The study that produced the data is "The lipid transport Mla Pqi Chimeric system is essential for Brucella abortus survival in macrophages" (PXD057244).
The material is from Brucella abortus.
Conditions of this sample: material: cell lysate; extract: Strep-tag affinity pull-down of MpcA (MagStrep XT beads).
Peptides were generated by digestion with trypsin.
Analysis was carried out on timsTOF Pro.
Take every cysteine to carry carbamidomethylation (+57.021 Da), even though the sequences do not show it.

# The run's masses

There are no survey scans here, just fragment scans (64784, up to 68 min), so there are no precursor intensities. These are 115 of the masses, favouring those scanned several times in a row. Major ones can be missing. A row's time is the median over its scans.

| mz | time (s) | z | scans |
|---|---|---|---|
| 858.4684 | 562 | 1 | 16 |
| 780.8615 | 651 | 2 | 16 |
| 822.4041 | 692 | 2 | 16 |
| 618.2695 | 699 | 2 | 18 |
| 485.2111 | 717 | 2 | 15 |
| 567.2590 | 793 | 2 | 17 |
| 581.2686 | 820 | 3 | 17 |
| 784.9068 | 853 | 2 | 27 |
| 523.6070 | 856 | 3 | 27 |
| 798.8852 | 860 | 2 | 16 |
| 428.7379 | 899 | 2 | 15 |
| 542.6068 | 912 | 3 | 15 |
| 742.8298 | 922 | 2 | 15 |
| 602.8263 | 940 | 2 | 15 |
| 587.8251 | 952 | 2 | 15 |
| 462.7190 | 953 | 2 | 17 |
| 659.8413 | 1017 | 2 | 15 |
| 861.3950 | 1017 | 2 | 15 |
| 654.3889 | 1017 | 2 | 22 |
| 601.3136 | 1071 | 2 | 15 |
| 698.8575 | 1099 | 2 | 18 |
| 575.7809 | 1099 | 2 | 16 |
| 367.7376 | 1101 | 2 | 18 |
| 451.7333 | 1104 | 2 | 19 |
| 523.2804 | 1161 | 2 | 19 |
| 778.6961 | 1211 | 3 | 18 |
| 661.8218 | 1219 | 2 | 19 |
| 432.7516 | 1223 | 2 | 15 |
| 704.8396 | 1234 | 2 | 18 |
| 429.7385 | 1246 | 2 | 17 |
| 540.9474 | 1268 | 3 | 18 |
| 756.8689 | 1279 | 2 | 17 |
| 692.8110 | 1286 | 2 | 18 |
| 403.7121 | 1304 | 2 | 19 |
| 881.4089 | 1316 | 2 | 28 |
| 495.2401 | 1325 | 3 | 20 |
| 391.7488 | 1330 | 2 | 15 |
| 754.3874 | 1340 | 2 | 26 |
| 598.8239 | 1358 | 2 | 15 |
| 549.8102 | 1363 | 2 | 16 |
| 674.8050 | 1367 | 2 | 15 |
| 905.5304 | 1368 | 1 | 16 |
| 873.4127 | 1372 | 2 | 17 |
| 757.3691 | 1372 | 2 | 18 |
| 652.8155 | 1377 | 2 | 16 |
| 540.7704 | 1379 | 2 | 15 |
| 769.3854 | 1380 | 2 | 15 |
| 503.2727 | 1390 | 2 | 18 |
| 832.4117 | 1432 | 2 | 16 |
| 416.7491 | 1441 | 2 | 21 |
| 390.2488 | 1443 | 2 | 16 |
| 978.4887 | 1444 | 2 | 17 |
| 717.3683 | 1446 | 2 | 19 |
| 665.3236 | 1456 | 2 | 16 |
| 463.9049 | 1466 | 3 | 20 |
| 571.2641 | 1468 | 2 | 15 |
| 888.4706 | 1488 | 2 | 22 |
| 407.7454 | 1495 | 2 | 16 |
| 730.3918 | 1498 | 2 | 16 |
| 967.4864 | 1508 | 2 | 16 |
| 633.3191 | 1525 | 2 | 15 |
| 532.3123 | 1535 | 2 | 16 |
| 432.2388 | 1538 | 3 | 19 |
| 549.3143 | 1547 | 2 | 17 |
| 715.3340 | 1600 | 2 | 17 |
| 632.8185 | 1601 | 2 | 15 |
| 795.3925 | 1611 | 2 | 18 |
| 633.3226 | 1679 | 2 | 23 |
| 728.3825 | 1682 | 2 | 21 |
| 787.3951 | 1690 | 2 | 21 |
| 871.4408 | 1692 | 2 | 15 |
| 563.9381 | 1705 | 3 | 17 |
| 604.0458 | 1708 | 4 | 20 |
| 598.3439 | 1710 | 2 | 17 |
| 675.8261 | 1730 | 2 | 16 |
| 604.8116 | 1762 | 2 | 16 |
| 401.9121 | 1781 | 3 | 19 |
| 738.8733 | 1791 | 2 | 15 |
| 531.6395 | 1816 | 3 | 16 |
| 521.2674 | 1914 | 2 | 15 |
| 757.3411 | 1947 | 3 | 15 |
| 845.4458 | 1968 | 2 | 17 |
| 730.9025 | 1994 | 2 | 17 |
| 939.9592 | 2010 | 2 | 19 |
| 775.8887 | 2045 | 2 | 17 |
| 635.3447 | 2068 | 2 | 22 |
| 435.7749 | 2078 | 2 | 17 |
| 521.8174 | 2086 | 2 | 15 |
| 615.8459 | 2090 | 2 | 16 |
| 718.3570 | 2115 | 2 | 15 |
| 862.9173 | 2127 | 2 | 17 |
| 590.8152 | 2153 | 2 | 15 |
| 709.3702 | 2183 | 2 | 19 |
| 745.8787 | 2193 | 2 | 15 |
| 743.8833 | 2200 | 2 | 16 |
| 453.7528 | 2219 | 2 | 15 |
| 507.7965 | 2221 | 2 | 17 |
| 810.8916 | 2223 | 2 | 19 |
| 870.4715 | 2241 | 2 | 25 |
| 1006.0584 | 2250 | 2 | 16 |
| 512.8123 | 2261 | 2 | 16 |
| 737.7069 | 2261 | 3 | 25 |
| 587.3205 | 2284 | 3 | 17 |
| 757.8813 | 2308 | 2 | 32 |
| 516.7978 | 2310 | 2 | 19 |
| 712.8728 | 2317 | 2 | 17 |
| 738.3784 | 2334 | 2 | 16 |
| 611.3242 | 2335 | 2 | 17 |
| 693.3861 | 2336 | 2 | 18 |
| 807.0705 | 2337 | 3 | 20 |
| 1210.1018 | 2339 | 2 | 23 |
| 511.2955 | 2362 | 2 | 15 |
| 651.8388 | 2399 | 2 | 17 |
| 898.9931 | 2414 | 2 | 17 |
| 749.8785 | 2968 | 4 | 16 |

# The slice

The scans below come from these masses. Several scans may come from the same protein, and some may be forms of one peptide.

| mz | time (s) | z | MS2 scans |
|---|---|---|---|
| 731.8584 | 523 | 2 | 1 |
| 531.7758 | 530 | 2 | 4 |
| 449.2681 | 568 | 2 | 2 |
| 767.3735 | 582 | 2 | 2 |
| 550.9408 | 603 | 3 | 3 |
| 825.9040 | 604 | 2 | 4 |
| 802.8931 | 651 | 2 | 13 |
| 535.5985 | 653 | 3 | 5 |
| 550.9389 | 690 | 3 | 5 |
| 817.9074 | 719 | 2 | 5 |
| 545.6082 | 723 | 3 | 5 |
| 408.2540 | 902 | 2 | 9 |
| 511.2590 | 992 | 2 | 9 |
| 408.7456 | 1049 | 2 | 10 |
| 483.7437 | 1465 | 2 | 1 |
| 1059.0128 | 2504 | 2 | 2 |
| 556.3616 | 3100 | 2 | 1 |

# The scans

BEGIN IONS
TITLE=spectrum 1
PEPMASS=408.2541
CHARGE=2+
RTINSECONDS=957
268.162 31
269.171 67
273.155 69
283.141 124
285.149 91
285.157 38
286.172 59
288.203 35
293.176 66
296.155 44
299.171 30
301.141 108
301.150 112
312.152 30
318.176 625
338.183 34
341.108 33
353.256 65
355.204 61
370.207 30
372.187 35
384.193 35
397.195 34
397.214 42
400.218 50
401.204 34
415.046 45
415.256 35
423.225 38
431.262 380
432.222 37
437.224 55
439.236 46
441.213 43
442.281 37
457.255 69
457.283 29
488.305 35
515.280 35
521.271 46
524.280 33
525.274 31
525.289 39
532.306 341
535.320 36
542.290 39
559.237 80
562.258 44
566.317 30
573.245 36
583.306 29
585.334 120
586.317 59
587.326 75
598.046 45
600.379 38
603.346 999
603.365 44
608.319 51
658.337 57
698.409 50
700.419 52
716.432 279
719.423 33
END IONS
Rank 1: VLATINGK - 99%
Source protein: Parvulin-like PPIase (BruAb1_1919, Q57AV6)
Peak labels: 318.18 y3, 431.26 y4, 532.31 y5, 603.35 y6, 716.43 y7, 301.15 y3-NH3, 515.28 y5-NH3, 585.33 y6-H2O, 586.32 y6-NH3, 293.18 y6-H2O 2+, 698.41 y7-H2O, 285.16 int ING, 400.22 int ATIN

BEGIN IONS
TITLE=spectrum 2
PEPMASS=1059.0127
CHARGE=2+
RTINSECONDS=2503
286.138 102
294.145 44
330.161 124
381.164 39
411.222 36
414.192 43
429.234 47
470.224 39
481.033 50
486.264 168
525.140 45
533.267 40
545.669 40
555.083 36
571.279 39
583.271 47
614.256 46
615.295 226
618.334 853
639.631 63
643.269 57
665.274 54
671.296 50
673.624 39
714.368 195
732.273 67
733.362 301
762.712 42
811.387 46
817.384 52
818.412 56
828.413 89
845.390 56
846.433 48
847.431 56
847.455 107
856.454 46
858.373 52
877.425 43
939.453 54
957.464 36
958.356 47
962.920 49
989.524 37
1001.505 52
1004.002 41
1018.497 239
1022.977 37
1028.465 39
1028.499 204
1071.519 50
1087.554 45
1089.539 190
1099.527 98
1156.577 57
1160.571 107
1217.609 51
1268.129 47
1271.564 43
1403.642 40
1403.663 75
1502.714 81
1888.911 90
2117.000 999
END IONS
Rank 1: DITVGEVDQAAGDLDPQFAR - 99%
Source protein: Parvulin-like PPIase (BruAb1_1919, Q57AV6)
Peak labels: 618.33 y5, 733.36 y6, 846.43 y7, 1018.50 y9, 1089.54 y10, 1160.57 y11, 1403.66 y13, 1502.71 y14, 1888.91 y18, 1001.51 y19 2+, 330.16 b3, 429.23 b4, 486.26 b5, 615.30 b6, 714.37 b7, 957.46 b9, 1028.50 b10, 1099.53 b11, 1271.56 b13, 1071.52 y10-H2O, 411.22 b4-H2O, 811.39 b8-H2O, 939.45 b9-H2O, 286.14 int VGE

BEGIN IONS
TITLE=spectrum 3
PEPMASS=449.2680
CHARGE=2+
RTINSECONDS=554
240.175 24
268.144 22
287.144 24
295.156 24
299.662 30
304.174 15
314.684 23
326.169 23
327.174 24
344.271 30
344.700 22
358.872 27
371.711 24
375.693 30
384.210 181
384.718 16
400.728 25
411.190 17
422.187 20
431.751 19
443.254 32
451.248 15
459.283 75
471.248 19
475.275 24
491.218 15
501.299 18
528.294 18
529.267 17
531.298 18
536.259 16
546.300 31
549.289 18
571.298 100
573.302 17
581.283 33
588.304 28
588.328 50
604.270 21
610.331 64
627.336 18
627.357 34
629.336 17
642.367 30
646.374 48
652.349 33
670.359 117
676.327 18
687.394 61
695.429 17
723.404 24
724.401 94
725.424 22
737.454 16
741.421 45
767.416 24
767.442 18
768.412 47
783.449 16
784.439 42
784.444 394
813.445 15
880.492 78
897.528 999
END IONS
Rank 1: LPVEQRR - 95%
Source protein: Parvulin-like PPIase (BruAb1_1919, Q57AV6)
Peak labels: 459.28 y3, 588.33 y4, 687.39 y5, 784.44 y6, 723.40 b6, 571.30 y4-NH3, 670.36 y5-NH3, 767.42 y6-NH3, 384.21 y6-NH3 2+, 695.43 a6, 897.53 parent, 610.33 int PVEQR

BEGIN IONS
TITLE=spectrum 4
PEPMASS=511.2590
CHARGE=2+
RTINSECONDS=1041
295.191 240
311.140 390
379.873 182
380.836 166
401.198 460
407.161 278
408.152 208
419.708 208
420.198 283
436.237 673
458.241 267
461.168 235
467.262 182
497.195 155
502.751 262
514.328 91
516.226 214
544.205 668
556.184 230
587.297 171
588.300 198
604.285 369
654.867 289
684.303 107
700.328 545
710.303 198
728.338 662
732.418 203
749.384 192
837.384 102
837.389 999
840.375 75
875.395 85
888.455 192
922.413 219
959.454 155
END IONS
Rank 1: ALHNEYFK - 98%
Source protein: Parvulin-like PPIase (BruAb1_1919, Q57AV6)
Peak labels: 700.33 y5, 837.39 y6, 436.24 b4, 728.34 b6, 875.40 b7, 502.75 parent-NH3 2+

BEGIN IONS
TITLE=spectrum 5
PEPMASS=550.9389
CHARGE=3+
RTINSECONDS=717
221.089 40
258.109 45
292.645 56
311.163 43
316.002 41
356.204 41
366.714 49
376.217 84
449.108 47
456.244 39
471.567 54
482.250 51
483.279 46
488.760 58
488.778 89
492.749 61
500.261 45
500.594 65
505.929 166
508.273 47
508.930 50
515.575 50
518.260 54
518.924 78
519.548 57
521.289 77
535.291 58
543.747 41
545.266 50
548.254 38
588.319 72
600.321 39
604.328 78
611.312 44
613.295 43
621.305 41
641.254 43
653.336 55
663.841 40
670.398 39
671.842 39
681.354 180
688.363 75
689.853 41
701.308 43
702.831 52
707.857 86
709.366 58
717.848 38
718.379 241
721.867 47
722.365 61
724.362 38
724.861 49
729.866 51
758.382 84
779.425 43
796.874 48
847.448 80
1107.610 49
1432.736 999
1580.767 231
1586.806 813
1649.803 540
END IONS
Rank 1: AM[Oxidation]AGEAEKDKLDQTK - 99%
Source protein: Parvulin-like PPIase (BruAb1_1919, Q57AV6)
Peak labels: 376.22 y3, 604.33 y5, 366.71 y6 2+, 847.45 y7, 588.32 y10 2+, 681.35 y12 2+, 1432.74 y13, 707.86 y13-H2O 2+, 545.27 parent-NH3 3+, 258.11 int AGE

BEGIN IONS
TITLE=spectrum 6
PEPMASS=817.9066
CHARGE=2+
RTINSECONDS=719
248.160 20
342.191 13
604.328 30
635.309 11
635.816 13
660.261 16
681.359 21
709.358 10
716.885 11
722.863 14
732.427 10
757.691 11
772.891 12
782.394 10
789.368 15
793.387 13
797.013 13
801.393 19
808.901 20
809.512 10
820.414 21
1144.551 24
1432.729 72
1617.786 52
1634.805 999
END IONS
Against scan 5, the neutral mass is about 16.00 Da lighter. Shared peaks include scan 5's y5, y12 2+ and y13.
Rank 1: AMAGEAEKDKLDQTK - 99%
Source protein: Parvulin-like PPIase (BruAb1_1919, Q57AV6)
Peak labels: 248.16 y2, 604.33 y5, 732.43 y6, 681.36 y12 2+, 1432.73 y13, 782.39 y14 2+, 660.26 b7, 1144.55 b11, 808.90 parent-H2O 2+, 1634.81 parent

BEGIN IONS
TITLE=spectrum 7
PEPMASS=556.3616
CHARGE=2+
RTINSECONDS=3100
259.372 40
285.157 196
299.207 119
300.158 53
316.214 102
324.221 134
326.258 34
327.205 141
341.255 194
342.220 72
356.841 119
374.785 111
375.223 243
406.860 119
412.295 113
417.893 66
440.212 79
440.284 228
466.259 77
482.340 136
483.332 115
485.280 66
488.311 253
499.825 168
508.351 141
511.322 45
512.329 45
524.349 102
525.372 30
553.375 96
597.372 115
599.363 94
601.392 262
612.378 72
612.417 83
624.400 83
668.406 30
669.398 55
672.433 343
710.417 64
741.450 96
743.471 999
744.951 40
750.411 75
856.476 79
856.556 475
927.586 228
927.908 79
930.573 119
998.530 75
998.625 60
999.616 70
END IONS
Rank 1: LAALAALIDIK - 99%
Source protein: Parvulin-like PPIase (BruAb1_1919, Q57AV6)
Peak labels: 375.22 y3, 488.31 y4, 601.39 y5, 672.43 y6, 743.47 y7, 856.56 y8, 927.59 y9, 998.63 y10, 499.83 y10 2+, 440.28 b5, 511.32 b6, 624.40 b7, 412.30 a5, 483.33 a6, 327.21 int AALA

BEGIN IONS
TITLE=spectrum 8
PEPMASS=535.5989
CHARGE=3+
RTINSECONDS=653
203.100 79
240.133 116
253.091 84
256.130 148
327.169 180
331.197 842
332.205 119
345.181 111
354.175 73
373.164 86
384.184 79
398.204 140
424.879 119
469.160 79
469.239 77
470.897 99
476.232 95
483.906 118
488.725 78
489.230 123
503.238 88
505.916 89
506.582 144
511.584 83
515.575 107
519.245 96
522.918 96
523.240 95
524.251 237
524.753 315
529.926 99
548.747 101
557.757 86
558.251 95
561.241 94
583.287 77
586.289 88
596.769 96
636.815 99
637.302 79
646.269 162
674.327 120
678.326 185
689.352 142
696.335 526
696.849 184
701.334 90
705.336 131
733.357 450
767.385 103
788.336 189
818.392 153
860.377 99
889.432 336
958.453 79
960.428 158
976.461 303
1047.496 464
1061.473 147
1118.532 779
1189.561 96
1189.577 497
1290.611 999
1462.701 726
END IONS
Rank 1: AAATTAAASAEKDDPSK - 99%
Source protein: Parvulin-like PPIase (BruAb1_1919, Q57AV6)
Peak labels: 331.20 y3, 561.24 y5, 689.35 y6, 345.18 y6 2+, 818.39 y7, 889.43 y8, 976.46 y9, 488.73 y9 2+, 1047.50 y10, 524.25 y10 2+, 1118.53 y11, 1189.58 y12, 1290.61 y13, 696.34 y14 2+, 1462.70 y15, 767.39 y16 2+, 958.45 y9-H2O, 586.29 y12-H2O 2+, 636.82 y13-H2O 2+, 637.30 y13-NH3 2+, 398.20 b5-H2O, 469.24 b6-H2O, 529.93 parent-NH3 3+

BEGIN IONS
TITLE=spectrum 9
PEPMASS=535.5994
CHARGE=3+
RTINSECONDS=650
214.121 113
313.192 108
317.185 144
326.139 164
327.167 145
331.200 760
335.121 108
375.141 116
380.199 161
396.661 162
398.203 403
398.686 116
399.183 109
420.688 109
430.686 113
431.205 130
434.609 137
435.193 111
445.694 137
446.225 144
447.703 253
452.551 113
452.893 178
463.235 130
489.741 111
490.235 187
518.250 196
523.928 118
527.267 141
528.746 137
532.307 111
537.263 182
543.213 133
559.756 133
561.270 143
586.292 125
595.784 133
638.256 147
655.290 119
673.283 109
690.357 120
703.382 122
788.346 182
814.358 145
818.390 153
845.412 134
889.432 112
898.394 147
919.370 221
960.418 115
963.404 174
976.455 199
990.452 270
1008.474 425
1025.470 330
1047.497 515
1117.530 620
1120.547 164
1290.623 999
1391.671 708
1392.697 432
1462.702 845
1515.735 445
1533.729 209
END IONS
The same precursor as scan 8 and at about the same time. Shared peaks include that scan's y3, y7, y8, y9, y10, y13 and y15.
Rank 1: AAATTAAASAEKDDPSK - 99%
Source protein: Parvulin-like PPIase (BruAb1_1919, Q57AV6)
Peak labels: 331.20 y3, 446.23 y4, 818.39 y7, 889.43 y8, 976.46 y9, 1047.50 y10, 1290.62 y13, 1391.67 y14, 1462.70 y15, 1533.73 y16, 214.12 b3, 313.19 y3-H2O, 586.29 y12-H2O 2+, 1515.74 y16-H2O, 398.20 b5-H2O

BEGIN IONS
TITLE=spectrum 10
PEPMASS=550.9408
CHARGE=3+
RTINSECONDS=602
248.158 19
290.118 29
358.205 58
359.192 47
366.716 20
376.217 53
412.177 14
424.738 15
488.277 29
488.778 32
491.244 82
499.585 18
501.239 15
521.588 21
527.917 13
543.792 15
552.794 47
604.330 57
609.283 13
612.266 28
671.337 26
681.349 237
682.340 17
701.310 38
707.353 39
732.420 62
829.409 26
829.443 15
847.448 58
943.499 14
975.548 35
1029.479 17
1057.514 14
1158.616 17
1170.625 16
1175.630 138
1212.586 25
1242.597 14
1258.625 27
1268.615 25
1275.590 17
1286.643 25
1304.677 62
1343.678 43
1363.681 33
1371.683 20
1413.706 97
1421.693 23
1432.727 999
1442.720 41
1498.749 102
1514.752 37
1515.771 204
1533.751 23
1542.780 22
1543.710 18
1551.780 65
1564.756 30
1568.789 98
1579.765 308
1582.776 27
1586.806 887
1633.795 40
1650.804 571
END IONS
The same precursor as scan 5, but 2 min earlier. Recurring here: scan 5's y3, y5, y6 2+, y7, y12 2+ and y13.
Rank 1: AM[Oxidation]AGEAEKDKLDQTK - 99%
Source protein: Parvulin-like PPIase (BruAb1_1919, Q57AV6)
Peak labels: 248.16 y2, 376.22 y3, 491.24 y4, 604.33 y5, 732.42 y6, 366.72 y6 2+, 847.45 y7, 975.55 y8, 488.28 y8 2+, 552.79 y9 2+, 1175.63 y10, 1304.68 y11, 681.35 y12 2+, 1432.73 y13, 1579.77 y14, 290.12 b3, 1275.59 b12, 358.21 y3-H2O, 359.19 y3-NH3, 829.44 y7-H2O, 543.79 y9-H2O 2+, 1343.68 y12-H2O, 1515.77 y14-CH4SO, 612.27 b7-CH4SO, 1029.48 b10-H2O, 1650.80 parent, 488.78 y8 2+ isotope

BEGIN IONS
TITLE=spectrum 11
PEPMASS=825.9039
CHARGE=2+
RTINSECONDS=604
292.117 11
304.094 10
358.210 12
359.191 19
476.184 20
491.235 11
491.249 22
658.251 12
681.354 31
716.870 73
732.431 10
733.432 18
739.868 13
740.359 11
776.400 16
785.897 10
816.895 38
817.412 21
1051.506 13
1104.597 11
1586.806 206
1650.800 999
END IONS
Same neutral mass as scan 10, in a different charge state and at about the same time. The peaks in common include that scan's y4, y6 and y12 2+.
Rank 1: AM[Oxidation]AGEAEKDKLDQTK - 90%
Source protein: Parvulin-like PPIase (BruAb1_1919, Q57AV6)
Peak labels: 491.25 y4, 732.43 y6, 1104.60 y9, 681.35 y12 2+, 716.87 y13 2+, 476.18 b5, 358.21 y3-H2O, 359.19 y3-NH3, 658.25 b7-H2O, 740.36 b8-CH4SO

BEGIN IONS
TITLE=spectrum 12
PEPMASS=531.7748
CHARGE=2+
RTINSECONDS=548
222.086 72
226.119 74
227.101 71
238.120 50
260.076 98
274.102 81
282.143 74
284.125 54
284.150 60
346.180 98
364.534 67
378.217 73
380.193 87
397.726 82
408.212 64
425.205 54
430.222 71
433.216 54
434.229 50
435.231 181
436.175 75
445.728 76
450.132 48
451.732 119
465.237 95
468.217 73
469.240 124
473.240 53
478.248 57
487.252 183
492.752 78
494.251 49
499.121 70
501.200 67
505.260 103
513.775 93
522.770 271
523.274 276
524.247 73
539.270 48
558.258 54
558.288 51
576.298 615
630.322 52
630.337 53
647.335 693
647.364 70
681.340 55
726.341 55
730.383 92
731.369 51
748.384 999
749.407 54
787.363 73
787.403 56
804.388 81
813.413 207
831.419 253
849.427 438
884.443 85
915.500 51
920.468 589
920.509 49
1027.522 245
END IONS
Relative to scan 8, this peptide measures about 542.24 Da lighter. Shifted by that mass: that scan's y9 to 434.23 (y4 here), y10 to 505.26 (y5 here), y11 to 576.30 (y6 here), y12 to 647.34 (y7 here), y13 to 748.38 (y8 here).
Rank 1: AAATTAAASAEK - 99%
Source protein: Parvulin-like PPIase (BruAb1_1919, Q57AV6)
Peak labels: 434.23 y4, 505.26 y5, 576.30 y6, 647.34 y7, 748.38 y8, 849.43 y9, 920.47 y10, 487.25 b6, 558.29 b7, 787.40 b10, 831.42 y9-H2O, 451.73 y10-H2O 2+, 469.24 b6-H2O, 522.77 parent-H2O 2+, 523.27 parent-H2O 2+ isotope

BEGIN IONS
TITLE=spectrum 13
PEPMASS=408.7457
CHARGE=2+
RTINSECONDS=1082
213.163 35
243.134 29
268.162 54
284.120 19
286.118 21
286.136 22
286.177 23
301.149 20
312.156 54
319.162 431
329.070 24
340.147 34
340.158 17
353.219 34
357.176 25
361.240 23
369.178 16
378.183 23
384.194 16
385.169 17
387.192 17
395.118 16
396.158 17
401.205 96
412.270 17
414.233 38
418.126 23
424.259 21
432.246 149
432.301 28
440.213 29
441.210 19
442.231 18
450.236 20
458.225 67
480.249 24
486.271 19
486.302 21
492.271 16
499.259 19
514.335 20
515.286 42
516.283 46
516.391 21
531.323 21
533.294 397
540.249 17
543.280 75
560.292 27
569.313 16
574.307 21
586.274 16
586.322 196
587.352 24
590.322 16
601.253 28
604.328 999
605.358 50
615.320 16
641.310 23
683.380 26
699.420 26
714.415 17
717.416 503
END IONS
Relative to scan 1, the neutral mass is about 0.98 Da heavier. Moved by the same mass: that scan's y3 to 319.16, y4 to 432.25, y5 to 533.29, y6 to 604.33, y7 to 717.42.
Rank 1: VLATIN[Deamidated]GK - 95%
Source protein: Parvulin-like PPIase (BruAb1_1919, Q57AV6)
Peak labels: 319.16 y3, 432.25 y4, 533.29 y5, 604.33 y6, 717.42 y7, 213.16 b2, 301.15 y3-H2O, 414.23 y4-H2O, 515.29 y5-H2O, 586.32 y6-H2O, 286.18 int LAT, 387.19 int TIN[Deamidated]G, 401.21 int ATIN[Deamidated]

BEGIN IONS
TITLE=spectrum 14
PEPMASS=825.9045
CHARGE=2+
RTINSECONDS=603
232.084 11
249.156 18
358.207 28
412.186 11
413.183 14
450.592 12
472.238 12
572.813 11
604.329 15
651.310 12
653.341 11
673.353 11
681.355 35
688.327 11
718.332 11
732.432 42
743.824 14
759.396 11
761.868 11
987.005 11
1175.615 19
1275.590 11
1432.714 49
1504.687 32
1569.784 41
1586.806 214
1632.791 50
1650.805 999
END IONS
Same neutral mass as scan 5, at another charge, but 2 min earlier. Recurring here: scan 5's y5, y12 2+ and y13.
Rank 1: AM[Oxidation]AGEAEKDKLDQTK - 90%
Source protein: Parvulin-like PPIase (BruAb1_1919, Q57AV6)
Peak labels: 604.33 y5, 732.43 y6, 1175.62 y10, 681.36 y12 2+, 1432.71 y13, 1275.59 b12, 1504.69 b14, 358.21 y3-H2O, 1650.81 parent

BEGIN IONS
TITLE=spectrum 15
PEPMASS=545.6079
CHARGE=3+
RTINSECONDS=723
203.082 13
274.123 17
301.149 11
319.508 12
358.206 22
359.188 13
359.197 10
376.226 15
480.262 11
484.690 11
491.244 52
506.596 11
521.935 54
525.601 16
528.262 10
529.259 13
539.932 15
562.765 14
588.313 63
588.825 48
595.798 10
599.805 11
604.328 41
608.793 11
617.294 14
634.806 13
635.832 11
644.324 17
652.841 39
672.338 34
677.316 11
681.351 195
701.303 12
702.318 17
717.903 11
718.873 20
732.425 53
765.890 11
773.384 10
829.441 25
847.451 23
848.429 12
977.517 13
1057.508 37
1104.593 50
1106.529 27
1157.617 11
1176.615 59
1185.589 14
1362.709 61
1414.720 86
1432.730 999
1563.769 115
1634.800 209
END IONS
Same neutral mass as scan 6, in a different charge state and at about the same time. The peaks in common include that scan's y5, y6, y12 2+ and y13.
Rank 1: AMAGEAEKDKLDQTK - 99%
Source protein: Parvulin-like PPIase (BruAb1_1919, Q57AV6)
Peak labels: 376.23 y3, 491.24 y4, 604.33 y5, 732.43 y6, 847.45 y7, 1104.59 y9, 588.31 y10 2+, 652.84 y11 2+, 681.35 y12 2+, 1432.73 y13, 1563.77 y14, 203.08 b2, 274.12 b3, 358.21 y3-H2O, 359.20 y3-NH3, 829.44 y7-H2O, 1157.62 y10-H2O, 644.32 y11-NH3 2+, 672.34 y12-H2O 2+, 1414.72 y13-H2O, 773.38 y14-H2O 2+, 539.93 parent-NH3 3+, 1634.80 parent

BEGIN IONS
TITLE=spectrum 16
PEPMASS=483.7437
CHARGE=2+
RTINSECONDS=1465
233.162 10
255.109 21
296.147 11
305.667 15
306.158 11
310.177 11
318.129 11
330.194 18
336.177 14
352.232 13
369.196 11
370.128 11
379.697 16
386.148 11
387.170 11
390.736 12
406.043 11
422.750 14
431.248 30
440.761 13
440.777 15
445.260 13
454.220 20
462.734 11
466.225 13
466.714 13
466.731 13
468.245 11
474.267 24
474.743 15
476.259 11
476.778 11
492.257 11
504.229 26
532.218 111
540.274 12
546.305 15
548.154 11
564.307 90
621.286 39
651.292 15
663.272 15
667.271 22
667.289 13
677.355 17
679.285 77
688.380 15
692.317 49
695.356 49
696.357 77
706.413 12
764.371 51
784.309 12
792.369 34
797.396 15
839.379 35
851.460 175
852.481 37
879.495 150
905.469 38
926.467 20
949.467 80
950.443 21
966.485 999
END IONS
Rank 1: DRMEFLR - 99%
Source protein: Parvulin-like PPIase (BruAb1_1919, Q57AV6)
Peak labels: 564.31 y4, 695.36 y5, 851.46 y6, 532.22 b4, 679.29 b5, 792.37 b6, 546.31 y4-H2O, 255.11 b2-NH3, 386.15 b3-NH3, 651.29 a5, 764.37 a6, 474.74 parent-H2O 2+, 966.49 parent

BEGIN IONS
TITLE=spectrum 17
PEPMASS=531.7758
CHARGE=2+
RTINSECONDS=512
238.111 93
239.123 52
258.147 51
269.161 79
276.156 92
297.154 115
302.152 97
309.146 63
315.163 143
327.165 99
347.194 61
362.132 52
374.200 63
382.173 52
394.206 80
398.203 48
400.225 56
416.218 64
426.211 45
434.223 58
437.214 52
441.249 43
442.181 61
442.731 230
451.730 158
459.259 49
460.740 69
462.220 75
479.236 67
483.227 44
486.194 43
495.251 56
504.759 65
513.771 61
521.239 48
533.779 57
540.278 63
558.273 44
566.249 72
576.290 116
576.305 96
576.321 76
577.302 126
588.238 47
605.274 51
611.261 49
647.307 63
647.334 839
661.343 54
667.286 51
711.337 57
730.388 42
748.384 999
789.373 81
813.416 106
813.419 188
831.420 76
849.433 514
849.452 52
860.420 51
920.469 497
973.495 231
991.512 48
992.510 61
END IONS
The same precursor as scan 12. Recurring here: scan 12's y4, y6, y7, y8, y9 and y10.
Rank 1: AAATTAAASAEK - 99%
Source protein: Parvulin-like PPIase (BruAb1_1919, Q57AV6)
Peak labels: 276.16 y2, 347.19 y3, 434.22 y4, 576.31 y6, 647.33 y7, 748.38 y8, 849.43 y9, 920.47 y10, 460.74 y10 2+, 991.51 y11, 315.16 b4, 416.22 b5, 258.15 y2-H2O, 831.42 y9-H2O, 451.73 y10-H2O 2+, 973.50 y11-H2O, 297.15 b4-H2O, 398.20 b5-H2O, 540.28 b7-H2O

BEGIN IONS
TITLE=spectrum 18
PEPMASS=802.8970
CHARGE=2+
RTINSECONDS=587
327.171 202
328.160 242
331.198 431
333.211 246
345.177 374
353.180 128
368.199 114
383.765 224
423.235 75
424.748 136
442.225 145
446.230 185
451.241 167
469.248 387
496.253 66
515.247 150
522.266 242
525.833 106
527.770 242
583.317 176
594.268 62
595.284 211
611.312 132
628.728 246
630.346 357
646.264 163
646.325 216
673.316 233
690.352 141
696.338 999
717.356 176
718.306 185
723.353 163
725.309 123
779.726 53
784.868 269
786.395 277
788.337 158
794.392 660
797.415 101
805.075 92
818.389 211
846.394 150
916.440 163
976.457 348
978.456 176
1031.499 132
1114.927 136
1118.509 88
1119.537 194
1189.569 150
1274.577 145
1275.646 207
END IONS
Same neutral mass as scan 9, in a different charge state. Recurring here: that scan's y3, y4, y7 and y9.
Rank 1: AAATTAAASAEKDDPSK - 90%
Source protein: Parvulin-like PPIase (BruAb1_1919, Q57AV6)
Peak labels: 331.20 y3, 446.23 y4, 818.39 y7, 976.46 y9, 1189.57 y12, 595.28 y12 2+, 696.34 y14 2+, 916.44 b11, 1274.58 b14, 515.25 y10-H2O 2+, 723.35 y15-NH3 2+, 469.25 b6-H2O, 611.31 b8-H2O, 345.18 int AATT

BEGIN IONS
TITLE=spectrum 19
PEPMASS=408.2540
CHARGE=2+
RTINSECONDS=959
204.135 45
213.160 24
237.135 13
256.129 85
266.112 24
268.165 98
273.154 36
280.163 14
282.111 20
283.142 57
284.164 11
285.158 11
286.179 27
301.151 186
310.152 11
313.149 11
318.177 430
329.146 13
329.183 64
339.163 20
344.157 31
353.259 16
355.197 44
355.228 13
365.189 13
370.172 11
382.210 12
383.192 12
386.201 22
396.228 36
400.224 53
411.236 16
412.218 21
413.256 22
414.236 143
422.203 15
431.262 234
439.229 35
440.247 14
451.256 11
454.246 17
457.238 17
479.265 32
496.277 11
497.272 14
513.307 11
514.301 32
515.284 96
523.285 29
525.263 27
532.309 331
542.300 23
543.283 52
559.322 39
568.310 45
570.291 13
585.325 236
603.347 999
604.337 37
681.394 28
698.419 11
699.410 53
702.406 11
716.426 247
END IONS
The same precursor as scan 1 and at about the same time. Recurring here: scan 1's y3, y4, y5, y6 and y7.
Rank 1: VLATINGK - 99%
Source protein: Parvulin-like PPIase (BruAb1_1919, Q57AV6)
Peak labels: 204.14 y2, 318.18 y3, 431.26 y4, 532.31 y5, 603.35 y6, 716.43 y7, 213.16 b2, 301.15 y3-NH3, 414.24 y4-NH3, 514.30 y5-H2O, 515.28 y5-NH3, 698.42 y7-H2O, 699.41 y7-NH3, 268.17 int LAT-H2O, 285.16 int ING, 286.18 int LAT, 329.18 int TIN, 386.20 int TING

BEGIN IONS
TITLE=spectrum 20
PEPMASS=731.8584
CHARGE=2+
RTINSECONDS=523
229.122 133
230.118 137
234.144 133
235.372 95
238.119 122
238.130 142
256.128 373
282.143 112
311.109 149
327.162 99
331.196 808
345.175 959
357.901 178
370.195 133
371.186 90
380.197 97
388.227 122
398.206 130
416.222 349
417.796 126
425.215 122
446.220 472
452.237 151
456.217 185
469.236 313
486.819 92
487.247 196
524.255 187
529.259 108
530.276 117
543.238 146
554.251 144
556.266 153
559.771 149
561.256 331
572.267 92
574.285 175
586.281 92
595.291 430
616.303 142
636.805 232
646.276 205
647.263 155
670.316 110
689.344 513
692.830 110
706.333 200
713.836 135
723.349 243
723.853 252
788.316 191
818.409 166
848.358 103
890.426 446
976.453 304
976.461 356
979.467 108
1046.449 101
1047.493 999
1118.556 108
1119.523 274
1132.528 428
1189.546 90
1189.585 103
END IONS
Compared with scan 8, the neutral mass is about 142.07 Da lighter. Shared peaks include scan 8's y3, y6, y9, y10, y10 2+ and y12.
Rank 1: ATTAAASAEKDDPSK - 99%
Source protein: Parvulin-like PPIase (BruAb1_1919, Q57AV6)
Peak labels: 234.14 y2, 331.20 y3, 446.22 y4, 561.26 y5, 689.34 y6, 976.46 y9, 1047.49 y10, 524.26 y10 2+, 559.77 y11 2+, 1189.59 y12, 595.29 y12 2+, 345.18 b4, 416.22 b5, 487.25 b6, 574.29 b7, 1132.53 b12, 543.24 y5-H2O, 586.28 y12-H2O 2+, 636.81 y13-H2O 2+, 256.13 b3-H2O, 327.16 b4-H2O, 398.21 b5-H2O, 469.24 b6-H2O, 556.27 b7-H2O, 723.35 parent-NH3 2+, 723.85 parent-NH3 2+ isotope

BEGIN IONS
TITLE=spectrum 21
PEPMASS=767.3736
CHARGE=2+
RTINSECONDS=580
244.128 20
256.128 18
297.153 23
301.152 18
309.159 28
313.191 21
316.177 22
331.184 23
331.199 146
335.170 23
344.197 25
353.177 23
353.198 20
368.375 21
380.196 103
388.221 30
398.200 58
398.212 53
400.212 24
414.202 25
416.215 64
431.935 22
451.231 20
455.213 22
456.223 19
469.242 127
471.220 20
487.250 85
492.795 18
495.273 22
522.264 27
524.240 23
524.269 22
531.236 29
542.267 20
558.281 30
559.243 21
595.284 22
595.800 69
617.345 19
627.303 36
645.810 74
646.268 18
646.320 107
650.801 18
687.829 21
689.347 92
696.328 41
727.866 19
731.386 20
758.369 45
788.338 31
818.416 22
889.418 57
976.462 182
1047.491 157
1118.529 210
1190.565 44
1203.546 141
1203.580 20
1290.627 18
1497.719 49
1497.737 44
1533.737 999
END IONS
Against scan 20, this peptide measures about 71.03 Da heavier. The peaks in common include scan 20's y3, y6, y9, y10 and y12 2+. Shifted by that mass: scan 20's b4 to 416.22 (b5 here), b5 to 487.25 (b6 here), b6 to 558.28 (b7 here), b12 to 1203.55 (b13 here).
Rank 1: AATTAAASAEKDDPSK - 99%
Source protein: Parvulin-like PPIase (BruAb1_1919, Q57AV6)
Peak labels: 331.20 y3, 689.35 y6, 889.42 y8, 976.46 y9, 1047.49 y10, 1118.53 y11, 595.28 y12 2+, 1290.63 y13, 645.81 y13 2+, 696.33 y14 2+, 244.13 b3, 416.22 b5, 487.25 b6, 558.28 b7, 1203.55 b13, 650.80 b14 2+, 313.19 y3-H2O, 687.83 y14-NH3 2+, 398.20 b5-H2O, 469.24 b6-H2O, 627.30 b8-H2O, 388.22 a5, 758.37 parent-H2O 2+, 1533.74 parent, 301.15 int AAAS

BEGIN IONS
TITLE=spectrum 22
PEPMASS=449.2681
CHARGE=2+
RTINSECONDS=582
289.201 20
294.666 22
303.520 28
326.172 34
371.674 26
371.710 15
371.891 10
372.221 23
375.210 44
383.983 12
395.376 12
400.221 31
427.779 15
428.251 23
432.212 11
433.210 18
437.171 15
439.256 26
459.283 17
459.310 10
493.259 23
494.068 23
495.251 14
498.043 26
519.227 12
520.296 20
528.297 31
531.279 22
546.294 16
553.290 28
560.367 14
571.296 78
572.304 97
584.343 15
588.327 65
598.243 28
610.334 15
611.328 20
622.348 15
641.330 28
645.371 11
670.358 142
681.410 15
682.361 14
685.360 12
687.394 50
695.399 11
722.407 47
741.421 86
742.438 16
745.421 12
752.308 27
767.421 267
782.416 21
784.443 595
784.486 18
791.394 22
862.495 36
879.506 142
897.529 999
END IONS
The same precursor as scan 3 and at about the same time. Shared peaks include that scan's y3, y4, y5 and y6.
Rank 1: LPVEQRR - 95%
Source protein: Parvulin-like PPIase (BruAb1_1919, Q57AV6)
Peak labels: 459.28 y3, 588.33 y4, 294.67 y4 2+, 687.39 y5, 784.44 y6, 439.26 b4, 571.30 y4-NH3, 670.36 y5-NH3, 767.42 y6-NH3, 897.53 parent, 326.17 int PVE, 610.33 int PVEQR

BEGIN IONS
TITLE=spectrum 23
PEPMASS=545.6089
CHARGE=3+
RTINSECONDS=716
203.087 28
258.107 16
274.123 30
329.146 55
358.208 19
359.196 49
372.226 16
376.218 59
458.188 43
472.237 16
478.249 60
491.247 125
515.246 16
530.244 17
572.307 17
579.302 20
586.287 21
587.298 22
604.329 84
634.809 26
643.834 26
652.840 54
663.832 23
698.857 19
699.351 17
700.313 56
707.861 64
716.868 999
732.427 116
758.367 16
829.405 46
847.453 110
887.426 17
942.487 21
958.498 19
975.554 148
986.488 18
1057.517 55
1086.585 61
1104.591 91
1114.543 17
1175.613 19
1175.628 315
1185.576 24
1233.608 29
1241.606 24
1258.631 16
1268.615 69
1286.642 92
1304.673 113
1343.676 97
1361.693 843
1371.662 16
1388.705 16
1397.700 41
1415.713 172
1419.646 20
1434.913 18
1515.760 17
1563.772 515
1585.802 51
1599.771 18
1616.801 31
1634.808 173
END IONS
Same precursor as scan 15 and at about the same time. Recurring here: that scan's y3, y4, y5, y6, y7, y9, y11 2+ and y14.
Rank 1: AMAGEAEKDKLDQTK - 99%
Source protein: Parvulin-like PPIase (BruAb1_1919, Q57AV6)
Peak labels: 376.22 y3, 491.25 y4, 604.33 y5, 732.43 y6, 847.45 y7, 975.55 y8, 1104.59 y9, 1175.63 y10, 1304.67 y11, 652.84 y11 2+, 1361.69 y12, 716.87 y13 2+, 478.25 y13 3+, 1563.77 y14, 203.09 b2, 274.12 b3, 358.21 y3-H2O, 359.20 y3-NH3, 1086.59 y9-H2O, 643.83 y11-H2O 2+, 1343.68 y12-H2O, 1415.71 y13-NH3, 707.86 y13-H2O 2+, 1634.81 parent, 258.11 int AGE, 329.15 int AGEA, 372.23 int KDK

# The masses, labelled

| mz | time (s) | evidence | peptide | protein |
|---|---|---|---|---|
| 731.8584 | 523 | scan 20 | ATTAAASAEKDDPSK | Parvulin-like PPIase (Q57AV6) |
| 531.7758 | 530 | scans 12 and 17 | AAATTAAASAEK | Parvulin-like PPIase (Q57AV6) |
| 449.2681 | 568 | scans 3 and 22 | LPVEQRR | Parvulin-like PPIase (Q57AV6) |
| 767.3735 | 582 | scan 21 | AATTAAASAEKDDPSK | Parvulin-like PPIase (Q57AV6) |
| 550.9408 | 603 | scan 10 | AM[Oxidation]AGEAEKDKLDQTK | Parvulin-like PPIase (Q57AV6) |
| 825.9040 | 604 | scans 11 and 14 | AM[Oxidation]AGEAEKDKLDQTK | Parvulin-like PPIase (Q57AV6) |
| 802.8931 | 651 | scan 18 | AAATTAAASAEKDDPSK | Parvulin-like PPIase (Q57AV6) |
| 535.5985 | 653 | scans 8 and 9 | AAATTAAASAEKDDPSK | Parvulin-like PPIase (Q57AV6) |
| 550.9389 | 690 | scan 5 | AM[Oxidation]AGEAEKDKLDQTK | Parvulin-like PPIase (Q57AV6) |
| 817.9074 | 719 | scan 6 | AMAGEAEKDKLDQTK | Parvulin-like PPIase (Q57AV6) |
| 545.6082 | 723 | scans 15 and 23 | AMAGEAEKDKLDQTK | Parvulin-like PPIase (Q57AV6) |
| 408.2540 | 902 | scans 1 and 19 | VLATINGK | Parvulin-like PPIase (Q57AV6) |
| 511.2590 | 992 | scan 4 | ALHNEYFK | Parvulin-like PPIase (Q57AV6) |
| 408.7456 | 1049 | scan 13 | VLATIN[Deamidated]GK | Parvulin-like PPIase (Q57AV6) |
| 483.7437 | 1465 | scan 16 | DRMEFLR | Parvulin-like PPIase (Q57AV6) |
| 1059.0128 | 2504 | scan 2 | DITVGEVDQAAGDLDPQFAR | Parvulin-like PPIase (Q57AV6) |
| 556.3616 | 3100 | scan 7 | LAALAALIDIK | Parvulin-like PPIase (Q57AV6) |

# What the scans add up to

- Scans 1, 2, 3, 4, 5, 6, 7, 8, 9, 10, 11, 12, 13, 14, 15, 16, 17, 18, 19, 20, 21, 22 and 23: 11 peptides of Parvulin-like PPIase (BruAb1_1919, Q57AV6). These scans cover residues 46-123, 127-133 and 136-143 of its 331 residues.